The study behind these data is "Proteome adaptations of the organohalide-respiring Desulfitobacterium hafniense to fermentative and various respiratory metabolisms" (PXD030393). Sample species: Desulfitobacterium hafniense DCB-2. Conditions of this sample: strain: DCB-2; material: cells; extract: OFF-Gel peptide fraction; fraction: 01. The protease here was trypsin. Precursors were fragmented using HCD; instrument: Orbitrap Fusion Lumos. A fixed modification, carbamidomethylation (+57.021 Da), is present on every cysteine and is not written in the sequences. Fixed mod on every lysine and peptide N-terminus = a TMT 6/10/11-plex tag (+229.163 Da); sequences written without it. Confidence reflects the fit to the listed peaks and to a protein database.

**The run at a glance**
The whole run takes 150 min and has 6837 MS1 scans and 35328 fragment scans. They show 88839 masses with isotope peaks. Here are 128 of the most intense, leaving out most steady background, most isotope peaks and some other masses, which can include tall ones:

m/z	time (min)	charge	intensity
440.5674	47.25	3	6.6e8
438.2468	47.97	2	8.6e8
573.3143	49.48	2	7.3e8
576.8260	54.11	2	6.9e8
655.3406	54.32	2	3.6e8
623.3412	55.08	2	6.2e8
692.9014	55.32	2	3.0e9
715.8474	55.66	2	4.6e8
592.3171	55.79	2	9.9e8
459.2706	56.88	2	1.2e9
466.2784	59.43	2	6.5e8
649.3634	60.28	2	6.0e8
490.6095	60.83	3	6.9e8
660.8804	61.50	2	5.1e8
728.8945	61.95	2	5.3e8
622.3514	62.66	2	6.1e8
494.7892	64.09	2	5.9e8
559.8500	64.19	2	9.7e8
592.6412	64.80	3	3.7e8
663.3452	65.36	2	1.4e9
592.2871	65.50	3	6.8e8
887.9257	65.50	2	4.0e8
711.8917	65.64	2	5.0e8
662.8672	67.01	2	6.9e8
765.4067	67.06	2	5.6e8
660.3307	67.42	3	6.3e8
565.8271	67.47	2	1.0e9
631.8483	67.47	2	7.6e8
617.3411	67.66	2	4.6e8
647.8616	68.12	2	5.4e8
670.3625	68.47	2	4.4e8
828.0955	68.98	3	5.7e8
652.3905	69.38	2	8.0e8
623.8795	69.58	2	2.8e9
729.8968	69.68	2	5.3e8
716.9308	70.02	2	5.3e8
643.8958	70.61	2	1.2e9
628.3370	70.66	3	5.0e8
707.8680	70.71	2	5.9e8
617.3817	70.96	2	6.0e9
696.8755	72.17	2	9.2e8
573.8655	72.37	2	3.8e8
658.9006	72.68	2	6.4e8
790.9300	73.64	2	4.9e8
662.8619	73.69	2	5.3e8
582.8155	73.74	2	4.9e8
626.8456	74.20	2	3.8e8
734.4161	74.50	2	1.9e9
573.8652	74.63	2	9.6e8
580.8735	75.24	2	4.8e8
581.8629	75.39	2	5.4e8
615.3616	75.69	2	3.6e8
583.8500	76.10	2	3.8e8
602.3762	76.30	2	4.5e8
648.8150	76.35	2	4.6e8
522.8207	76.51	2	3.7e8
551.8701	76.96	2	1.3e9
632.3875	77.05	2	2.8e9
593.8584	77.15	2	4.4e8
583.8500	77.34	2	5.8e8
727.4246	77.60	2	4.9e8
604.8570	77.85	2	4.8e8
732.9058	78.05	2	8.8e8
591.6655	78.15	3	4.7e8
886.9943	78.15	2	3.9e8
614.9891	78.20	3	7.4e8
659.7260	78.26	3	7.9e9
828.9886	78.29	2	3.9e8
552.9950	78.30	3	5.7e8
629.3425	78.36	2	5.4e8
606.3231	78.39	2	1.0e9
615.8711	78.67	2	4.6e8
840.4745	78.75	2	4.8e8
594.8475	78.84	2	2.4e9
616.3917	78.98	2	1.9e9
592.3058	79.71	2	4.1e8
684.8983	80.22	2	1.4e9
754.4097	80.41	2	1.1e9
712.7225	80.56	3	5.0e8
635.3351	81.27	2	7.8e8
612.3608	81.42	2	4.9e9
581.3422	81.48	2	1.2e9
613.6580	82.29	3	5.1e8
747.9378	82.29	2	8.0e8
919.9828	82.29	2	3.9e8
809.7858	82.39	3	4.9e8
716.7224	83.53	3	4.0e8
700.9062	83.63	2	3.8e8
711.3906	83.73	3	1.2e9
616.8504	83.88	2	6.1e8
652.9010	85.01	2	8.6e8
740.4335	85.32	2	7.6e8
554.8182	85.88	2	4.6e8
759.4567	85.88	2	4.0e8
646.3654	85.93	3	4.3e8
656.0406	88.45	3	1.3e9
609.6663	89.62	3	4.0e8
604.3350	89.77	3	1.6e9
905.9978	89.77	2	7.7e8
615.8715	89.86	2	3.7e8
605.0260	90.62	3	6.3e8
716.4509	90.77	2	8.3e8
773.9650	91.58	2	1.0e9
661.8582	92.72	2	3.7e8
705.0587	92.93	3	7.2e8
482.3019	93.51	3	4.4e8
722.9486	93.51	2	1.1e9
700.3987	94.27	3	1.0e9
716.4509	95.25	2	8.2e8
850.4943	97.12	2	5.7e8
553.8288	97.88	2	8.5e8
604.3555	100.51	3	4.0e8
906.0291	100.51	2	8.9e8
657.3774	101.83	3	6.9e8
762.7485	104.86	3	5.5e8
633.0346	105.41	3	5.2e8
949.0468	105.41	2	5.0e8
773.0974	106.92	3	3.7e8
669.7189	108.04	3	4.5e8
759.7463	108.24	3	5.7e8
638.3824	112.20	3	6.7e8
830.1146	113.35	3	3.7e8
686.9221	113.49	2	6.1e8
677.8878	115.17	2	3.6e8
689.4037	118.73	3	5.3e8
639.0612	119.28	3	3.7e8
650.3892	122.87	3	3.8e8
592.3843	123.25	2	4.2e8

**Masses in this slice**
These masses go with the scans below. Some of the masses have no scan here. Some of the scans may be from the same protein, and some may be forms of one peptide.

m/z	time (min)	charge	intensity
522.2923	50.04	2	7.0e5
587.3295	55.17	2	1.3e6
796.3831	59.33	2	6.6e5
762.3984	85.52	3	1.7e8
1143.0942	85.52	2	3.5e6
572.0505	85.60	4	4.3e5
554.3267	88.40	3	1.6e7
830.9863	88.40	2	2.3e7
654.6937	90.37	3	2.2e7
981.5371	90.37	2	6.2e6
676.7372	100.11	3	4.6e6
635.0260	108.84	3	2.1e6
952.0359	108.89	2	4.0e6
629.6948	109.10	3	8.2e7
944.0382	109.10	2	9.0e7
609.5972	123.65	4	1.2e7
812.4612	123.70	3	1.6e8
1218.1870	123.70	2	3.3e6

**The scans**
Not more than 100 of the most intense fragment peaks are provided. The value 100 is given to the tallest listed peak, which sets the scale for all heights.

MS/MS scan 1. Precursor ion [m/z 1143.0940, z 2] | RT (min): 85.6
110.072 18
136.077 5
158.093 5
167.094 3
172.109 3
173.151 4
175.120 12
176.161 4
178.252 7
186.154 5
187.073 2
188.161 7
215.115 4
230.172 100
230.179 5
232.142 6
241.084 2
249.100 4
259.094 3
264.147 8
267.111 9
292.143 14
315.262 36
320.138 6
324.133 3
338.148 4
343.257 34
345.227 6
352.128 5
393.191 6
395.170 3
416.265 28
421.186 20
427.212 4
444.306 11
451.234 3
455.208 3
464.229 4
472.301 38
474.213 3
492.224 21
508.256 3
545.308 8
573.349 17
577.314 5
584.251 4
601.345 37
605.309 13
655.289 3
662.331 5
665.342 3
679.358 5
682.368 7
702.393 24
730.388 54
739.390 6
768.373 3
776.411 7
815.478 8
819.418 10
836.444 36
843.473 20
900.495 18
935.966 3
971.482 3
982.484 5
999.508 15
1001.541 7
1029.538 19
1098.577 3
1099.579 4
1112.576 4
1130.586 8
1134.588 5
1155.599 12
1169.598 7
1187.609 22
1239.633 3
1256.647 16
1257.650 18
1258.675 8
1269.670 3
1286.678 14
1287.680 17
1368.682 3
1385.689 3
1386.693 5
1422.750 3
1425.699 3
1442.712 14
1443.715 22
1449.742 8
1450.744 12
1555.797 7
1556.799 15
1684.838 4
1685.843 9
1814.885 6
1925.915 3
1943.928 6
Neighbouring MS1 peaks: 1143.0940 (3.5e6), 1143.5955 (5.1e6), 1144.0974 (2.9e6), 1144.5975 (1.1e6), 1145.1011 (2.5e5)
Peptide candidates:
1) IEEELGETGVYPGHEALGR (confidence 99%)
Fragment ions: Imm-H 110.07, Imm-Y 136.08, y1-17 158.09, y1 175.12, int. GE 187.07, y2-17 215.12, cleaved tag 230.17, y2 232.14, int. EE-18 241.08, int. HE-18 249.10, int. EE 259.09, int. HE 267.11, int. PGH 292.14, a1 315.26, int. HEA-18 320.14, int. GHE 324.13, int. HEA 338.15, b1 343.26, y3 345.23, int. GHEA 395.17, y4 416.27, int. PGHE 421.19, a2 444.31, int. HEAL 451.23, int. YPGH 455.21, b2 472.30, int. PGHEA 492.22, y5 545.31, a3 573.35, b3 601.35, int. PGHEAL 605.31, y6-17 665.34, y6 682.37, a4 702.39, b4 730.39, y7 739.39, a5 815.48, y8-17 819.42, y8 836.44, b5 843.47, b6 900.50, y9-17 982.48, y9 999.51, a7 1001.54, b7 1029.54, y10 1098.58, y10+i 1099.58, b8-18 1112.58, b8 1130.59, p-17^2 1134.59, y11 1155.60, b9-18 1169.60, b9 1187.61, y12 1256.65, y12+i 1257.65, a10 1258.68, b10 1286.68, b10+i 1287.68, y13 1385.69, y13+i 1386.69, y14-17 1425.70, y14 1442.71, y14+i 1443.72, b11 1449.74, b11+i 1450.74, y15 1555.80, y16 1684.84, y18-17 1925.92

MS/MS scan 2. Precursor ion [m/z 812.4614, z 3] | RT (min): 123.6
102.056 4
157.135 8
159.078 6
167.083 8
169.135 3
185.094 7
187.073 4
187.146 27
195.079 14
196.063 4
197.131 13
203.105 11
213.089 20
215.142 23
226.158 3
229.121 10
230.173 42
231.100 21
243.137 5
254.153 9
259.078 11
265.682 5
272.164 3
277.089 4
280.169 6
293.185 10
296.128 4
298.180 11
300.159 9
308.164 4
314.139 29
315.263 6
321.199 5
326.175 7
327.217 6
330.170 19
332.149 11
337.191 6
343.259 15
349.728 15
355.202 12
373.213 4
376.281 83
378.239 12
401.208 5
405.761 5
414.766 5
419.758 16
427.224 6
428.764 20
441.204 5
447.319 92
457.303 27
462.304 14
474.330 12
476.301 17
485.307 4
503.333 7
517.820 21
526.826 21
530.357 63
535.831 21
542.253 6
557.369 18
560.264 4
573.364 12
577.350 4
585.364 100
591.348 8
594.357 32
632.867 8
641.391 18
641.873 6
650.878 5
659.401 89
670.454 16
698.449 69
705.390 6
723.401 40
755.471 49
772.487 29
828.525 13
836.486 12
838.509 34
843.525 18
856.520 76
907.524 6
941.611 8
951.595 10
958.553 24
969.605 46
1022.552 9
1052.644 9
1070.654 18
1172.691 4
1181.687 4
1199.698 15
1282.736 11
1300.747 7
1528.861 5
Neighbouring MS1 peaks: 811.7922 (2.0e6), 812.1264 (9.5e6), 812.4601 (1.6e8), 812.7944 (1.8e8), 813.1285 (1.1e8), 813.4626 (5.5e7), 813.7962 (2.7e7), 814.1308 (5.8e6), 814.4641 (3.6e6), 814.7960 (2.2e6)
Peptide candidates:
1) LNQIGTLTETLDAIEM[+15.9949]AK (confidence 99%)
Fragment ions: Imm-E 102.06, int. GT 159.08, int. DA 187.07, int. TL-28 187.15, int. TL-18 197.13, int. TE-28 203.11, int. TE-18 213.09, int. TL 215.14, int. LD 229.12, cleaved tag 230.17, int. TE 231.10, int. IE 243.14, int. IGT-18 254.15, int. EM[+15.9949]-18 259.08, int. IGT 272.16, int. EM[+15.9949] 277.09, int. LDA 300.16, int. TET-18 314.14, a1 315.26, int. TLD 330.17, int. TET 332.15, b1 343.26, int. GTLT 373.21, y1 376.28, int. TLDA 401.21, y2 447.32, b2 457.30, y3-64 530.36, a3 557.37, b3 585.36, y3 594.36, y4-64 659.40, a4 670.45, b4 698.45, y4-18 705.39, y4 723.40, b5 755.47, y5-64 772.49, a6 828.53, y5 836.49, b6-18 838.51, y6-64 843.53, b6 856.52, y6 907.52, a7 941.61, b7-18 951.60, y7-64 958.55, b7 969.61, y7 1022.55, b8-18 1052.64, b8 1070.65, y9-64 1172.69, b9-18 1181.69, b9 1199.70, b10-18 1282.74, b10 1300.75, b12 1528.86

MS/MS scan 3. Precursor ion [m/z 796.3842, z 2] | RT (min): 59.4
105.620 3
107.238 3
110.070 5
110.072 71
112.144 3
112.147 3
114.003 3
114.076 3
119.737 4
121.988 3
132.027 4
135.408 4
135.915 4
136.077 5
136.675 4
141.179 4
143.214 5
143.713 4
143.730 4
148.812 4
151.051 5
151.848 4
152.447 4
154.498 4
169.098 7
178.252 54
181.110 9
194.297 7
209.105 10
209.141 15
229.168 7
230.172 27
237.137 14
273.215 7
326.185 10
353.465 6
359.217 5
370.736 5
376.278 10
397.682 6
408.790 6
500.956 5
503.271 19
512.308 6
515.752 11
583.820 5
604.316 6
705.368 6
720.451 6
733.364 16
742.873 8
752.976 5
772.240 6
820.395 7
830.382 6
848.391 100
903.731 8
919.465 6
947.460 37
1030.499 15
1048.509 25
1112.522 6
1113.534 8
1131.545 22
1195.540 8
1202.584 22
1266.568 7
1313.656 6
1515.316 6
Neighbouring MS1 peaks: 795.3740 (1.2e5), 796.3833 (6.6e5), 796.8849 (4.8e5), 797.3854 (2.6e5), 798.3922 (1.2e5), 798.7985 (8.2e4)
Peptide candidates:
1) SGETEDVTM[+15.9949]AHVA (confidence 99%)
Fragment ions: Imm-H 110.07, int. AH-28 181.11, int. AH 209.11, int. HV-28 209.14, cleaved tag 230.17, int. HV 237.14, y3 326.19, b3 503.27, b4 604.32, a5 705.37, b5 733.36, a6 820.40, b6-18 830.38, b6 848.39, a7 919.47, b7 947.46, b8-18 1030.50, b8 1048.51, b9-64 1131.55, b9 1195.54, b10-64 1202.58

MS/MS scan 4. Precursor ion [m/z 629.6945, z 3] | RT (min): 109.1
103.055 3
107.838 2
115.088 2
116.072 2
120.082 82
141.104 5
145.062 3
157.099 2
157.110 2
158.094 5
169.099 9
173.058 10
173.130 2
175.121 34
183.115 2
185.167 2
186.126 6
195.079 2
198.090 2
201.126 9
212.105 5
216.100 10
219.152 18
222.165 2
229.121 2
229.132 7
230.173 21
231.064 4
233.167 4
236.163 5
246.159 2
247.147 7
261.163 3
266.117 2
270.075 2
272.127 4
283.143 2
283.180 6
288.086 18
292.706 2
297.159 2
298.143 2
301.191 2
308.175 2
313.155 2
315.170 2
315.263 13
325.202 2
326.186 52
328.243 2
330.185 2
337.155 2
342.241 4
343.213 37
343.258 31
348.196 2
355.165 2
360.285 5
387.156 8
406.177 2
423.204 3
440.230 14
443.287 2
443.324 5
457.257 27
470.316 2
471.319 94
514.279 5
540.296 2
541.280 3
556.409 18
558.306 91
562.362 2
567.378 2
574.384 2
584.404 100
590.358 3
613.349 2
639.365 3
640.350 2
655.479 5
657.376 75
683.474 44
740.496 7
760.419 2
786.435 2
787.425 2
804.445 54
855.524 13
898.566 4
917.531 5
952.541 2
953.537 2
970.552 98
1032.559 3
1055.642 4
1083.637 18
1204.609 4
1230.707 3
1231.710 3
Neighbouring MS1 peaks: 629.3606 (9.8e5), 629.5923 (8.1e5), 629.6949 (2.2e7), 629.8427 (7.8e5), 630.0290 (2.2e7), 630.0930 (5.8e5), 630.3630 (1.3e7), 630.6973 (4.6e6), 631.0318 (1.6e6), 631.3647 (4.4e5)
Peptide candidates:
1) IQLVGDDLFVTNPAR (confidence 99%)
Fragment ions: Imm-F 120.08, int. PA-28 141.10, int. GD-28 145.06, int. VG 157.10, y1-18 157.11, y1-17 158.09, int. PA 169.10, int. GD 173.06, int. VT-28 173.13, y1 175.12, int. VT-18 183.12, int. TN-18 198.09, int. VT 201.13, int. NP 212.11, int. TN 216.10, int. FV-28 219.15, int. DL 229.12, y4^2 229.13, cleaved tag 230.17, int. DD 231.06, int. LF-28 233.17, y2 246.16, int. FV 247.15, int. LF 261.16, int. VGD 272.13, int. NPA 283.14, int. GDD 288.09, int. VTN-18 297.16, int. TNP 313.16, int. VTN 315.17, a1 315.26, y3-18 325.20, y3-17 326.19, int. FVT-18 330.19, y3 343.21, b1 343.26, int. FVT 348.20, int. VGDD 387.16, y4-17 440.23, a2 443.32, y4 457.26, b2 471.32, y5-18 540.30, y5-17 541.28, a3 556.41, y5 558.31, b3-17 567.38, b3 584.40, y6-18 639.37, y6-17 640.35, a4 655.48, y6 657.38, b4 683.47, b5 740.50, y7-18 786.44, y7-17 787.43, y7 804.45, b6 855.52, y8 917.53, b7-18 952.54, b7-18+i 953.54, b7 970.55, y9 1032.56, a8 1055.64, b8 1083.64, y11 1204.61, b9 1230.71, b9+i 1231.71

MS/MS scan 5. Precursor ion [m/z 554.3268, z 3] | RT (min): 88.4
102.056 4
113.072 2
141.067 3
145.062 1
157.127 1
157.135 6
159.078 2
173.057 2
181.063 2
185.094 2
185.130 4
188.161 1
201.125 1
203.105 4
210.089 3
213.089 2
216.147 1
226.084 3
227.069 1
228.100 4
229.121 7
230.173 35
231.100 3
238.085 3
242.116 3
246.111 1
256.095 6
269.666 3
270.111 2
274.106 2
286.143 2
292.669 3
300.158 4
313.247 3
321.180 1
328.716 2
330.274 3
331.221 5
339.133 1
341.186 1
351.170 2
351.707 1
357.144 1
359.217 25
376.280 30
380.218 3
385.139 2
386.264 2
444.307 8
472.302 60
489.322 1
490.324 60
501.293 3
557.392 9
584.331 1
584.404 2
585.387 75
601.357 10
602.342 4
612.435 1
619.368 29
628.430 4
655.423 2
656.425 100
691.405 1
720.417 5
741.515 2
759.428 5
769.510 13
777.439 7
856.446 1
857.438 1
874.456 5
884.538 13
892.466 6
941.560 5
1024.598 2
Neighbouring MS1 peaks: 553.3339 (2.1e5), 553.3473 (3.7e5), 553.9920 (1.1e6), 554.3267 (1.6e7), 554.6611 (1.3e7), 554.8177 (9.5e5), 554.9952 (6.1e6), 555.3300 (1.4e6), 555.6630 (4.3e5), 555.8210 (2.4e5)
Peptide candidates:
1) ELIALDGTENK (confidence 99%)
Fragment ions: Imm-E 102.06, int. GT-18 141.07, int. DG-28 145.06, int. IA-28 157.14, int. GT 159.08, int. DG 173.06, int. IA 185.13, int. LD-28 201.13, int. TE-28 203.11, int. TE-18 213.09, int. LD 229.12, cleaved tag 230.17, int. TE 231.10, int. DGT-18 256.10, int. DGT 274.11, int. LDG 286.14, int. ALD 300.16, a1 331.22, y4-18^2 351.71, b1 359.22, y1 376.28, y5-18^2 380.22, a2 444.31, b2 472.30, y2 490.32, a3 557.39, b3 585.39, y3-18 601.36, y3-17 602.34, y3 619.37, a4 628.43, b4 656.43, y4 720.42, a5 741.52, y5-18 759.43, b5 769.51, y5 777.44, y6-18 874.46, b6 884.54, y6 892.47, b7 941.56, b8-18 1024.60

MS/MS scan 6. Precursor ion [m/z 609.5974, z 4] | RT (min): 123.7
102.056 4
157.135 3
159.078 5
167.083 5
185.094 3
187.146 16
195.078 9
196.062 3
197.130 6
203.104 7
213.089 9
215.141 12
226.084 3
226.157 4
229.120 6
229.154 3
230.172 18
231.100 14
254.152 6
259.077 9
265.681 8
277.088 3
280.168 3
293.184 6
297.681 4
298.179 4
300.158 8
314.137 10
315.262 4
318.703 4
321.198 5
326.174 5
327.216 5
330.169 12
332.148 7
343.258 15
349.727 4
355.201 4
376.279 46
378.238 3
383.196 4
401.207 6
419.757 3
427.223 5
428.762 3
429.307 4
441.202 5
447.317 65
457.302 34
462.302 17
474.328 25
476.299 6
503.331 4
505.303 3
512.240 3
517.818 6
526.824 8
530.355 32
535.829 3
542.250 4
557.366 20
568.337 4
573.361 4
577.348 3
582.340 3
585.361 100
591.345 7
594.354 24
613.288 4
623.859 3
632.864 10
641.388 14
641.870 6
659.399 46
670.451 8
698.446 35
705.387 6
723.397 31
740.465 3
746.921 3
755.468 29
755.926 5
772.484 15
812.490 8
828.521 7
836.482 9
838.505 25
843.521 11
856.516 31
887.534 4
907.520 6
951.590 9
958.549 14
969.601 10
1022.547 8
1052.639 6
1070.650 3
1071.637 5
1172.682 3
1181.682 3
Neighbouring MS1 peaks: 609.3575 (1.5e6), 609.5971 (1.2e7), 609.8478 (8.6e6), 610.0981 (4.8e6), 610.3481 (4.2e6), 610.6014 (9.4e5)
Same neutral mass as scan 2, at another charge and at about the same time. The peaks in common include scan 2's b8, y1, y2, y3, y4, y5, y6 and y7.
Peptide candidates:
1) LNQIGTLTETLDAIEM[+15.9949]AK (confidence 99%)
Fragment ions: Imm-E 102.06, int. GT 159.08, int. TL-28 187.15, int. TL-18 197.13, int. TE-28 203.10, int. TE-18 213.09, int. TL 215.14, int. LD 229.12, cleaved tag 230.17, int. TE 231.10, int. EM[+15.9949]-18 259.08, y3-64^2 265.68, int. EM[+15.9949] 277.09, y3^2 297.68, int. LDA 300.16, int. TET-18 314.14, a1 315.26, int. TLD 330.17, int. TET 332.15, b1 343.26, y1 376.28, int. TLDA 401.21, a2 429.31, y2 447.32, b2 457.30, y3-64 530.36, a3 557.37, b3-17 568.34, b3 585.36, y3 594.35, y4-64 659.40, a4 670.45, b4 698.45, y4-18 705.39, y4 723.40, b5 755.47, y5-64 772.48, a6 828.52, y5 836.48, b6-18 838.51, y6-64 843.52, b6 856.52, y6 907.52, b7-18 951.59, y7-64 958.55, b7 969.60, y7 1022.55, b8-18 1052.64, b8 1070.65, y8-64 1071.64, y9-64 1172.68, b9-18 1181.68

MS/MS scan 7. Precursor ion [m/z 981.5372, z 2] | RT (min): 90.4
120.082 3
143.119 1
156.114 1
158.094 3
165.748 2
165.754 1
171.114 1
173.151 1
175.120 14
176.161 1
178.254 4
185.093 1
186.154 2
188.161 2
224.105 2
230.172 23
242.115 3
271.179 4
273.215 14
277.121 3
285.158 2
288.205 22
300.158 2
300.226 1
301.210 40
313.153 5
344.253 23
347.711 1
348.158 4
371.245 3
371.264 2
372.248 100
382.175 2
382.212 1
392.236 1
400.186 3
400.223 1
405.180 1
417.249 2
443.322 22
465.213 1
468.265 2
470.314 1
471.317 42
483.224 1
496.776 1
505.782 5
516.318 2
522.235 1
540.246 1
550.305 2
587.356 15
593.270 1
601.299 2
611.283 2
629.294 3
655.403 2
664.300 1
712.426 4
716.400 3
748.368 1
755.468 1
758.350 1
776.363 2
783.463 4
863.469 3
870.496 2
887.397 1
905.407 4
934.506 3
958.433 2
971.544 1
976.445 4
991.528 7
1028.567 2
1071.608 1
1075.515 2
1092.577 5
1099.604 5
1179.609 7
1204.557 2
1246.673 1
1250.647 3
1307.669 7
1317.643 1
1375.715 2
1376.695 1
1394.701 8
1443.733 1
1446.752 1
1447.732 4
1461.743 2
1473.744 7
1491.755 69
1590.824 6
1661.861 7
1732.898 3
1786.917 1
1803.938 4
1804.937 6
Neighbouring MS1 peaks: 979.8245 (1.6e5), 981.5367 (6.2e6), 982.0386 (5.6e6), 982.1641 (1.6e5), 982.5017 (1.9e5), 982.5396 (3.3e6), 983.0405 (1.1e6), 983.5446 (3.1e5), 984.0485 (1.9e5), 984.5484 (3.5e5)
Peptide candidates:
1) AAVPSGASTGAFEAVELR (confidence 99%)
Fragment ions: Imm-F 120.08, int. AV-28 143.12, y1-17 158.09, int. AV 171.11, y1 175.12, int. PS 185.09, int. PSG-18 224.11, cleaved tag 230.17, int. PSG 242.12, y2-17 271.18, a1 273.22, int. FE 277.12, y2 288.21, int. EAV 300.16, b1 301.21, int. PSGA 313.15, a2 344.25, int. AFE 348.16, b2 372.25, int. PSGAS 400.19, y3-17 400.22, int. GAFE 405.18, y3 417.25, a3 443.32, b3 471.32, y4 516.32, y5 587.36, b5 655.40, b6 712.43, y6 716.40, a7 755.47, b7 783.46, y7 863.47, b8 870.50, y8 934.51, b9 971.54, y9 991.53, b10 1028.57, a11 1071.61, y10 1092.58, b11 1099.60, y11 1179.61, b12 1246.67, y12 1250.65, y13 1307.67, b13 1375.72, y14-18 1376.70, y14 1394.70, b14 1446.75, y15-18 1473.74, y15 1491.76, y16 1590.82, y17 1661.86

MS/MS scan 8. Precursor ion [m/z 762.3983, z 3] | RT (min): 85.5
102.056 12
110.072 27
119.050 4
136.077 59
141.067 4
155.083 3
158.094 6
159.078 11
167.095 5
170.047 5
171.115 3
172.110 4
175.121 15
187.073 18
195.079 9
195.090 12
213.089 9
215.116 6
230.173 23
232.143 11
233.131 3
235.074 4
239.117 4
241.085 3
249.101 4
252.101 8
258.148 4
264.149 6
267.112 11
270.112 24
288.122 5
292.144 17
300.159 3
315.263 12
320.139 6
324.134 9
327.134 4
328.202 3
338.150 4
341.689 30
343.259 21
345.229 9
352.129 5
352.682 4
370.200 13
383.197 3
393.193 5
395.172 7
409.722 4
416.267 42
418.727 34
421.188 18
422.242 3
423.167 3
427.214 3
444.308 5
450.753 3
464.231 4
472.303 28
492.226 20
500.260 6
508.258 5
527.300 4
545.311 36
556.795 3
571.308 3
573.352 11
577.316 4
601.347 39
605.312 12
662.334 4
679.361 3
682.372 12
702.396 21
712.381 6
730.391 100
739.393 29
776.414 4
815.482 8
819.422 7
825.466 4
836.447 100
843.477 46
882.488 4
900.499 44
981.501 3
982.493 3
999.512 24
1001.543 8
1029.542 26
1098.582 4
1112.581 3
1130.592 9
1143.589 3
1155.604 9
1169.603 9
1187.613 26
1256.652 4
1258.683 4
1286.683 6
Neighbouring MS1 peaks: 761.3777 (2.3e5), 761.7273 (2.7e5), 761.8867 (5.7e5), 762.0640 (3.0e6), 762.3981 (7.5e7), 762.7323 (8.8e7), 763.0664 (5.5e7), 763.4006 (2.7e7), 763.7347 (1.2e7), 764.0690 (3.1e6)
Same neutral mass as scan 1, in a different charge state and at about the same time. Recurring here: scan 1's y5, y6, y7, y8, y9, y10, y11 and y12.
Peptide candidates:
1) IEEELGETGVYPGHEALGR (confidence 99%)
Fragment ions: Imm-E 102.06, Imm-H 110.07, Imm-Y 136.08, int. TG-18 141.07, int. PG 155.08, y1-17 158.09, int. TG 159.08, int. GH-28 167.10, int. LG 171.12, y1 175.12, int. GE 187.07, int. GH 195.09, y2-17 215.12, cleaved tag 230.17, y2 232.14, int. HE-28 239.12, int. HE-18 249.10, int. TGV 258.15, int. HE 267.11, int. GET-18 270.11, int. GET 288.12, int. PGH 292.14, int. ELG 300.16, a1 315.26, int. HEA-18 320.14, int. GHE 324.13, y3-17 328.20, int. HEA 338.15, y6^2 341.69, b1 343.26, y3 345.23, y7^2 370.20, int. GHEA 395.17, y8-18^2 409.72, y4 416.27, y8^2 418.73, int. PGHE 421.19, a2 444.31, b2 472.30, int. PGHEA 492.23, y9^2 500.26, y5-18 527.30, y5 545.31, a3 573.35, b3 601.35, int. PGHEAL 605.31, y6 682.37, a4 702.40, b4-18 712.38, b4 730.39, y7 739.39, a5 815.48, y8-17 819.42, b5-18 825.47, y8 836.45, b5 843.48, b6-18 882.49, b6 900.50, y9-18 981.50, y9-17 982.49, y9 999.51, a7 1001.54, b7 1029.54, y10 1098.58, b8-18 1112.58, b8 1130.59, y11 1155.60, b9-18 1169.60, b9 1187.61, y12 1256.65, a10 1258.68, b10 1286.68

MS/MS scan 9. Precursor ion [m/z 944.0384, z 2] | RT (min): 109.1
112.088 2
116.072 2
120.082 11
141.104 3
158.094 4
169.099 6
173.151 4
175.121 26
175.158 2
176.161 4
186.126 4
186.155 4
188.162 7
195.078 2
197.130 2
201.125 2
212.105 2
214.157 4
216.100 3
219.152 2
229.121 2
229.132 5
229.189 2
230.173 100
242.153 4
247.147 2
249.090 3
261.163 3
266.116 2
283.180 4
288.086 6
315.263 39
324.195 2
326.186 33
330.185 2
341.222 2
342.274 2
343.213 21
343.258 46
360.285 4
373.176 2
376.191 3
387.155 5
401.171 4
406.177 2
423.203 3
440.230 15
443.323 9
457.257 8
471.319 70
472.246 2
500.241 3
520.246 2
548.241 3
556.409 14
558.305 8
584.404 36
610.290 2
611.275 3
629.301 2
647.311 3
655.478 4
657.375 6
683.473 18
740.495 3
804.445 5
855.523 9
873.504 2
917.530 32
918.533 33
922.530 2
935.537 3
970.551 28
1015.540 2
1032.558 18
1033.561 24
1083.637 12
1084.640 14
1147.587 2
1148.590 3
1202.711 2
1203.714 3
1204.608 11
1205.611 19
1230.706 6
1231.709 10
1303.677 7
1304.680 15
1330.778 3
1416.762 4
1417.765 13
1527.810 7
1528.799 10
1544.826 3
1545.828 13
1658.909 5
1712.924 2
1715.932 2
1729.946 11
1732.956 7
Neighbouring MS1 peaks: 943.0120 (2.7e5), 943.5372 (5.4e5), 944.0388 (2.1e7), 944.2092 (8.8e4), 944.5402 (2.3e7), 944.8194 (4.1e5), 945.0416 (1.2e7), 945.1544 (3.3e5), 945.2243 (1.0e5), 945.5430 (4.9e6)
Same neutral mass as scan 4, at another charge and at about the same time. Shared peaks include that scan's y3, y4, y5, y6, y7, y8, y9 and y11.
Peptide candidates:
1) IQLVGDDLFVTNPAR (confidence 99%)
Fragment ions: Imm-R-17 112.09, Imm-F 120.08, int. PA-28 141.10, y1-17 158.09, int. PA 169.10, y1 175.12, int. VT 201.13, int. NP 212.11, int. QL-28 214.16, int. TN 216.10, int. FV-28 219.15, int. DL 229.12, y2-17 229.13, cleaved tag 230.17, int. QL 242.15, int. FV 247.15, int. LF 261.16, int. GDD 288.09, a1 315.26, y3-17 326.19, int. QLV 341.22, y3 343.21, b1 343.26, int. DLF 376.19, int. VGDD 387.16, int. GDDL 401.17, y4-17 440.23, a2 443.32, y4 457.26, b2 471.32, a3 556.41, y5 558.31, b3 584.40, a4 655.48, y6 657.38, b4 683.47, b5 740.50, y7 804.45, b6 855.52, y8 917.53, y8+i 918.53, b7 970.55, y9-17 1015.54, y9 1032.56, y9+i 1033.56, b8 1083.64, b8+i 1084.64, y10 1147.59, a9 1202.71, y11 1204.61, b9 1230.71, y12 1303.68, y13 1416.76, y14-17 1527.81, y14 1544.83

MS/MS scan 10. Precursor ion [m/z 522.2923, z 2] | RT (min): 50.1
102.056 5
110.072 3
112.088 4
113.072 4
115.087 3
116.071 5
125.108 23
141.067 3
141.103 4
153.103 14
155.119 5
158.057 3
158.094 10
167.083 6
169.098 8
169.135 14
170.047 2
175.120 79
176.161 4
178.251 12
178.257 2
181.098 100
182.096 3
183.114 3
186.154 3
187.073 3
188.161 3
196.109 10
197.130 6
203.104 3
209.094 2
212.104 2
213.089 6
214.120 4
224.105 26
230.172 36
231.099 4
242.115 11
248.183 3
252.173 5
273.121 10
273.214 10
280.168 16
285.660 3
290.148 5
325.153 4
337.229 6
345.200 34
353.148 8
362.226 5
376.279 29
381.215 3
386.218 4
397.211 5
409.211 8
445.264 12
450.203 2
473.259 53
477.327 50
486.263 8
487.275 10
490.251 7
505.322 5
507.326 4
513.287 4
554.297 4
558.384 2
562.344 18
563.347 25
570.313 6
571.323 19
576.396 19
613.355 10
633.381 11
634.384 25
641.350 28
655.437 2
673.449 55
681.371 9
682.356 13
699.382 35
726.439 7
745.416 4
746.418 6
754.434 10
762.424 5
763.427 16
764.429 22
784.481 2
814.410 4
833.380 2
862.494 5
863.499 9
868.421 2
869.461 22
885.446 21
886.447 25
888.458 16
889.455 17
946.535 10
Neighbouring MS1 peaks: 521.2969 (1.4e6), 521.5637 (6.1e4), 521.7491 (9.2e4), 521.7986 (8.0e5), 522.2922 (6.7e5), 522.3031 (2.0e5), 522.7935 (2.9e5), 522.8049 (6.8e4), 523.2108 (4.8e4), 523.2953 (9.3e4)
Peptide candidates:
1) DQPAIDR (confidence 98%)
Fragment ions: Imm-R-17 112.09, y1-17 158.09, y1 175.12, cleaved tag 230.17, y2-17 273.12, y2 290.15, b1 345.20, int. PAID 397.21, a2 445.26, b2 473.26, p-18^2 513.29, y5-17 554.30, b3 570.31, y5 571.32, a4 613.36, b4 641.35, y6-18 681.37, y6-17 682.36, y6 699.38, a5 726.44, b5 754.43, b6 869.46

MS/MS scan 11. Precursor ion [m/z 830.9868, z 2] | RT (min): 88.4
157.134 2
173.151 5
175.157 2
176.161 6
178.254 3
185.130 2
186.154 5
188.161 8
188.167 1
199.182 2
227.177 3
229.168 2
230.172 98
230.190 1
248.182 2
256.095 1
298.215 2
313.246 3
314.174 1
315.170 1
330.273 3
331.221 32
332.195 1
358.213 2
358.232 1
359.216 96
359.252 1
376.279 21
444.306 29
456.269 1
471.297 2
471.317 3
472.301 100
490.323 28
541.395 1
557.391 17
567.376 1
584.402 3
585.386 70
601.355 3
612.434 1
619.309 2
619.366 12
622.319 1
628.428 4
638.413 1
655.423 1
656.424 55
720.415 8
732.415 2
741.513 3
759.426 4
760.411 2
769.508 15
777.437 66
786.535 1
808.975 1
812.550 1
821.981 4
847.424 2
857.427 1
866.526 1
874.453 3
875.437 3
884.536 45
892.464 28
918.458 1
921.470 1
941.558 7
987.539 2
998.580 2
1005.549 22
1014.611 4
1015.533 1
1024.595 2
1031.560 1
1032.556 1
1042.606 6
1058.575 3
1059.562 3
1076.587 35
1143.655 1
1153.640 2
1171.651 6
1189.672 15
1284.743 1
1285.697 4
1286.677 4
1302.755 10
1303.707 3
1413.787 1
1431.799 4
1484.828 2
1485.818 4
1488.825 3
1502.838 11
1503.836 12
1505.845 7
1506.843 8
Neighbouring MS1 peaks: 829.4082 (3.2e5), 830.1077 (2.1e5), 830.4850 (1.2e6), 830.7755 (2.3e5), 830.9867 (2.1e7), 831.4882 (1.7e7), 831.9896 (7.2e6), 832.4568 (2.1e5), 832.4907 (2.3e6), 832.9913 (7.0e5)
Same neutral mass as scan 5, at another charge and at about the same time. Shared peaks include that scan's b6, b7, y1, y2, y3, y4, y5 and y6.
Peptide candidates:
1) ELIALDGTENK (confidence 99%)
Fragment ions: int. IA-28 157.13, int. IA 185.13, int. LI-28 199.18, int. LI 227.18, cleaved tag 230.17, int. LIA 298.22, a1 331.22, b1 359.22, y1-17 359.25, y1 376.28, a2 444.31, b2 472.30, y2 490.32, a3 557.39, b3-18 567.38, b3 585.39, y3-18 601.36, y3 619.37, a4 628.43, b4-18 638.41, b4 656.42, y4 720.42, a5 741.51, y5-18 759.43, y5-17 760.41, b5 769.51, y5 777.44, p-18^2 821.98, b6-18 866.53, y6-18 874.45, y6-17 875.44, b6 884.54, y6 892.46, b7 941.56, y7-18 987.54, y7 1005.55, a8 1014.61, b8-18 1024.60, b8 1042.61, y8-18 1058.58, y8-17 1059.56, y8 1076.59, a9 1143.66, b9-18 1153.64, b9 1171.65, y9 1189.67, y10-18 1284.74, b10 1285.70, y10 1302.76

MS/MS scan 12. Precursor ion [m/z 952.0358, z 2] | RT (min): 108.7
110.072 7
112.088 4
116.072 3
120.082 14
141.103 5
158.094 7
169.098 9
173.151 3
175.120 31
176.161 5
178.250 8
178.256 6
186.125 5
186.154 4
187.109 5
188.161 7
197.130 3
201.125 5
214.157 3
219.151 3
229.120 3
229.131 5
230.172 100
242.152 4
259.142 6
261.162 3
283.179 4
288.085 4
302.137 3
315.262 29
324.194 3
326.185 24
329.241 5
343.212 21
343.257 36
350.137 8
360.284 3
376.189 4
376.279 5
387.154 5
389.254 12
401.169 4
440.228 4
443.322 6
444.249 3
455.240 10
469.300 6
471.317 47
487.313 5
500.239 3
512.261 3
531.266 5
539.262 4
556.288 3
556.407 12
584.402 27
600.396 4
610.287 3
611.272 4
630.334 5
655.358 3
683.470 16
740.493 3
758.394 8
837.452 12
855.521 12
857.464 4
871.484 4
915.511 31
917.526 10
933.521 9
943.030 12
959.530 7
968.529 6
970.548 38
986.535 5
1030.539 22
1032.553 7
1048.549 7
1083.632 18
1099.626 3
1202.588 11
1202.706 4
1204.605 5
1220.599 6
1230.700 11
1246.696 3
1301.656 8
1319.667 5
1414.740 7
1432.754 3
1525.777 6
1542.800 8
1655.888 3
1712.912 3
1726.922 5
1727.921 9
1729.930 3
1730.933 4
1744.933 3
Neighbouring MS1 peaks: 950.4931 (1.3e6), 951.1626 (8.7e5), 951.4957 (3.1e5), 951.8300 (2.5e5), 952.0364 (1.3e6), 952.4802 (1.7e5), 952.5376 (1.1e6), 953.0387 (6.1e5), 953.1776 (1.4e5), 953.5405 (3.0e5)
Peptide candidates: unknown

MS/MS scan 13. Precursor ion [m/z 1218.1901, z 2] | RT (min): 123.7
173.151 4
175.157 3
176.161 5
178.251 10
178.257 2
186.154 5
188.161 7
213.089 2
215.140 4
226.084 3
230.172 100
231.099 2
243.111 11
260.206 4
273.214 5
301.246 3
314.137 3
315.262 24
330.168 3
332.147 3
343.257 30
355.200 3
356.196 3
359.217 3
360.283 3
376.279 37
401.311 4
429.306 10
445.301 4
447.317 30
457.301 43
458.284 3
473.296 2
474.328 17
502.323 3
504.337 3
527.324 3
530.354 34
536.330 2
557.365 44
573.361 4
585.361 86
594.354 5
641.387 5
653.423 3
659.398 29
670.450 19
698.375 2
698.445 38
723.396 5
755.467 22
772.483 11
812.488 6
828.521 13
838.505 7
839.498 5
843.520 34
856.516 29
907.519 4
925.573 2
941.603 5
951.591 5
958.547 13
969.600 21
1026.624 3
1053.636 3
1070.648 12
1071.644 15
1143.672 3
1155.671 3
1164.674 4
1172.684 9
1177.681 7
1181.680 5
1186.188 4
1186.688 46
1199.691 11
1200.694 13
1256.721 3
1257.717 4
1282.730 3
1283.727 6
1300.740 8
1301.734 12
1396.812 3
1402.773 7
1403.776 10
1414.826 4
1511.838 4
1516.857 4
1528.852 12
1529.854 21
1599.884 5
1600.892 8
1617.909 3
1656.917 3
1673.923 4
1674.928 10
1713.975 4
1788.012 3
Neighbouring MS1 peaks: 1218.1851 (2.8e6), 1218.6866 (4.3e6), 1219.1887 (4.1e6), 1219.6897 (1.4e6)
Same neutral mass as scan 2, in a different charge state and at about the same time. The peaks in common include that scan's b9, b10, b12, y1, y2, y3, y4 and y6.
Peptide candidates:
1) LNQIGTLTETLDAIEM[+15.9949]AK (confidence 99%)
Fragment ions: int. TE-18 213.09, int. TL 215.14, cleaved tag 230.17, int. TE 231.10, int. NQ 243.11, int. TET-18 314.14, a1 315.26, int. TLD 330.17, int. TET 332.15, b1 343.26, int. NQI 356.20, y1 376.28, a2 429.31, y2 447.32, b2 457.30, y3-64 530.35, a3 557.37, b3 585.36, y3 594.35, y4-64 659.40, a4 670.45, b4 698.45, y4 723.40, b5 755.47, y5-64 772.48, a6 828.52, b6-18 838.51, y6-64 843.52, b6 856.52, y6 907.52, a7 941.60, b7-18 951.59, y7-64 958.55, b7 969.60, b8 1070.65, b8+i 1071.64, y9-64 1172.68, b9-18 1181.68, p-64^2 1186.19, b9 1199.69, b9+i 1200.69, b10-18 1282.73, b10 1300.74, y11-64 1402.77, y11-64+i 1403.78, b12-17 1511.84, b12 1528.85, b12+i 1529.85, b13 1599.88, b13+i 1600.89, y14-64 1673.92

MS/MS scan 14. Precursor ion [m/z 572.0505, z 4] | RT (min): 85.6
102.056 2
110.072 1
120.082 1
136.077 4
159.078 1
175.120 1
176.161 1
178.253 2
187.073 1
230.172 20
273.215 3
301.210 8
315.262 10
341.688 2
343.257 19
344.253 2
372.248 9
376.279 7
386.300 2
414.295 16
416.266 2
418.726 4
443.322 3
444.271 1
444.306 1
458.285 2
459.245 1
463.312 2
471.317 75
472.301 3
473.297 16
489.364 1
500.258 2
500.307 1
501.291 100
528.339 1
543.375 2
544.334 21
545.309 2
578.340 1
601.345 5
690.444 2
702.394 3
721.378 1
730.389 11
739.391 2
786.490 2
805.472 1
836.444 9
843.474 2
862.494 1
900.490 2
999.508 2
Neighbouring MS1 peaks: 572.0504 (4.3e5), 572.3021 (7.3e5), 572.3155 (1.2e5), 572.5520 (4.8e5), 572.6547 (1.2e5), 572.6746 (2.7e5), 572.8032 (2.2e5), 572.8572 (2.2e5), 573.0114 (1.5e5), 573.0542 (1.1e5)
The same neutral mass as scan 8, at another charge and at about the same time. The peaks in common include that scan's y4, y5, y6^2, y7, y8, y8^2, y9 and y9^2.
Peptide candidates:
1) IEEELGETGVYPGHEALGR (confidence 99%)
Fragment ions: Imm-E 102.06, Imm-H 110.07, Imm-Y 136.08, y1 175.12, cleaved tag 230.17, a1 315.26, y6^2 341.69, b1 343.26, y4 416.27, y8^2 418.73, a2 444.31, b2 472.30, y9^2 500.26, y5 545.31, b3 601.35, a4 702.39, y7-18 721.38, b4 730.39, y7 739.39, y8 836.44, b5 843.47, b6 900.49, y9 999.51
Likely interfering peptide: ITVFDGSSTDSK/3 at m/z 572.32, with y1 376.28, y2 463.31, b3 543.38, y3 578.34, b4 690.44, b5 805.47, b6 862.49

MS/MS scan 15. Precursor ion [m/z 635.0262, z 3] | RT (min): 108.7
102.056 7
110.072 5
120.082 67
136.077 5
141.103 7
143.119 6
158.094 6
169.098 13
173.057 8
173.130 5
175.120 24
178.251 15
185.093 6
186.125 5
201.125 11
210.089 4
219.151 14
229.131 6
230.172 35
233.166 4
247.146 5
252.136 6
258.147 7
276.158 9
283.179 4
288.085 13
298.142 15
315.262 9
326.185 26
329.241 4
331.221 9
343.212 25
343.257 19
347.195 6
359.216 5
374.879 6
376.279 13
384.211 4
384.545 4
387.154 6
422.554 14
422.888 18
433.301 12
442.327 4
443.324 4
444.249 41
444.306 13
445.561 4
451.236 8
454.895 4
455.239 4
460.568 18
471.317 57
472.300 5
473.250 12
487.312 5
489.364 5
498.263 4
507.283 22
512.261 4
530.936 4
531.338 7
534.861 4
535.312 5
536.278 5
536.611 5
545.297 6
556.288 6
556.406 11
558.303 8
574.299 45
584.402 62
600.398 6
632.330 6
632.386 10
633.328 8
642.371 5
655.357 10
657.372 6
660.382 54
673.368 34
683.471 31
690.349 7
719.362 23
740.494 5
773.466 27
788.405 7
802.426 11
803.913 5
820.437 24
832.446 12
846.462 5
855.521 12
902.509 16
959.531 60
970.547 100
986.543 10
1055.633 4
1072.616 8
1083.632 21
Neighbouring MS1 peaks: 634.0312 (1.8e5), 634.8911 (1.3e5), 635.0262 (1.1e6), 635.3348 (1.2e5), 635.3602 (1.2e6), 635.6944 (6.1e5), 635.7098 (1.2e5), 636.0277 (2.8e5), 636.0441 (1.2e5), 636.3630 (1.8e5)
Peptide candidates: none found

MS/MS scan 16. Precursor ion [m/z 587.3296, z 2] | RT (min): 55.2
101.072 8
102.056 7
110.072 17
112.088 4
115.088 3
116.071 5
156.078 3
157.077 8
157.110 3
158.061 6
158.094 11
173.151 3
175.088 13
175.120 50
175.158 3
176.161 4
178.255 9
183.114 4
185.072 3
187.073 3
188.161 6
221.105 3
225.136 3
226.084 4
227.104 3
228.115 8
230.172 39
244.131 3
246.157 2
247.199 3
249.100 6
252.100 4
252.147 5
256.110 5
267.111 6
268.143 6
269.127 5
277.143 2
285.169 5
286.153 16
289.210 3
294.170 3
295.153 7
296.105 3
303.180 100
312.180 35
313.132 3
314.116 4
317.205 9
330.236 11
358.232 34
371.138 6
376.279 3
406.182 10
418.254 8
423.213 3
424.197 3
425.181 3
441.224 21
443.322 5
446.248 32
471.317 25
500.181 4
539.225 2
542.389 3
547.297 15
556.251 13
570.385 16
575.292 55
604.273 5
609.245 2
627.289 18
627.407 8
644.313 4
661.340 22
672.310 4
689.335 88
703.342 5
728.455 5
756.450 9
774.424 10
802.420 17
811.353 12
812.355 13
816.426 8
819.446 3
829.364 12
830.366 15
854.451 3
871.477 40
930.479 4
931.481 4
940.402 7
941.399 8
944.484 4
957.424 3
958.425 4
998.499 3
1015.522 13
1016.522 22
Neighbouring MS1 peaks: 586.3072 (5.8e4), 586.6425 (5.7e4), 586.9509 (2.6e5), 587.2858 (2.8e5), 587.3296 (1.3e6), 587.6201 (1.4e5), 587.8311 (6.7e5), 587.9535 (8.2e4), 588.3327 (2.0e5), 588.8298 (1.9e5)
Peptide candidates:
1) QLVGEDQR (confidence 99%)
Fragment ions: Imm-Q 101.07, Imm-E 102.06, Imm-R-17 112.09, y1-18 157.11, y1-17 158.09, y1 175.12, cleaved tag 230.17, y2-18 285.17, y2-17 286.15, y2 303.18, a1 330.24, b1 358.23, a2 443.32, b2 471.32, a3 542.39, b3 570.39, y5 604.27, b4 627.41, y6 703.34, a5 728.46, b5 756.45, y7 816.43, b6-17 854.45, b6 871.48

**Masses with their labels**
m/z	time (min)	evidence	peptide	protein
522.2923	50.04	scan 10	DQPAIDR	eno2
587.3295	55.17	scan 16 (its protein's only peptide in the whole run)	QLVGEDQR	Transport system permease protein (B8FXZ0) (rests on one peptide)
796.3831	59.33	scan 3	SGETEDVTM[+15.9949]AHVA	eno2
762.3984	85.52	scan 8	IEEELGETGVYPGHEALGR	eno2
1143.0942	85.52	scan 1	IEEELGETGVYPGHEALGR	eno2
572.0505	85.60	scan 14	IEEELGETGVYPGHEALGR	eno2
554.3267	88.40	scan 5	ELIALDGTENK	eno2
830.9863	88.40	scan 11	ELIALDGTENK	eno2
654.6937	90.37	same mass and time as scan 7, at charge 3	AAVPSGASTGAFEAVELR	eno2
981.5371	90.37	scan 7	AAVPSGASTGAFEAVELR	eno2
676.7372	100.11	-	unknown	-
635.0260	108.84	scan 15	unknown	-
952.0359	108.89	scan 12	unknown	-
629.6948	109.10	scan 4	IQLVGDDLFVTNPAR	eno2
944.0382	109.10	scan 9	IQLVGDDLFVTNPAR	eno2
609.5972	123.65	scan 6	LNQIGTLTETLDAIEM[+15.9949]AK	eno2
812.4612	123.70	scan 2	LNQIGTLTETLDAIEM[+15.9949]AK	eno2
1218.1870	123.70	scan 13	LNQIGTLTETLDAIEM[+15.9949]AK	eno2

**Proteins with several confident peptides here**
- Scans 1, 2, 3, 4, 5, 6, 7, 8, 9, 10, 11, 13 and 14: 7 peptides of Enolase 2 (eno2, Q24MW5). These scans cover residues 35-52, 86-103, 307-321, 338-355, 367-379 and 407-425 of its 425 residues.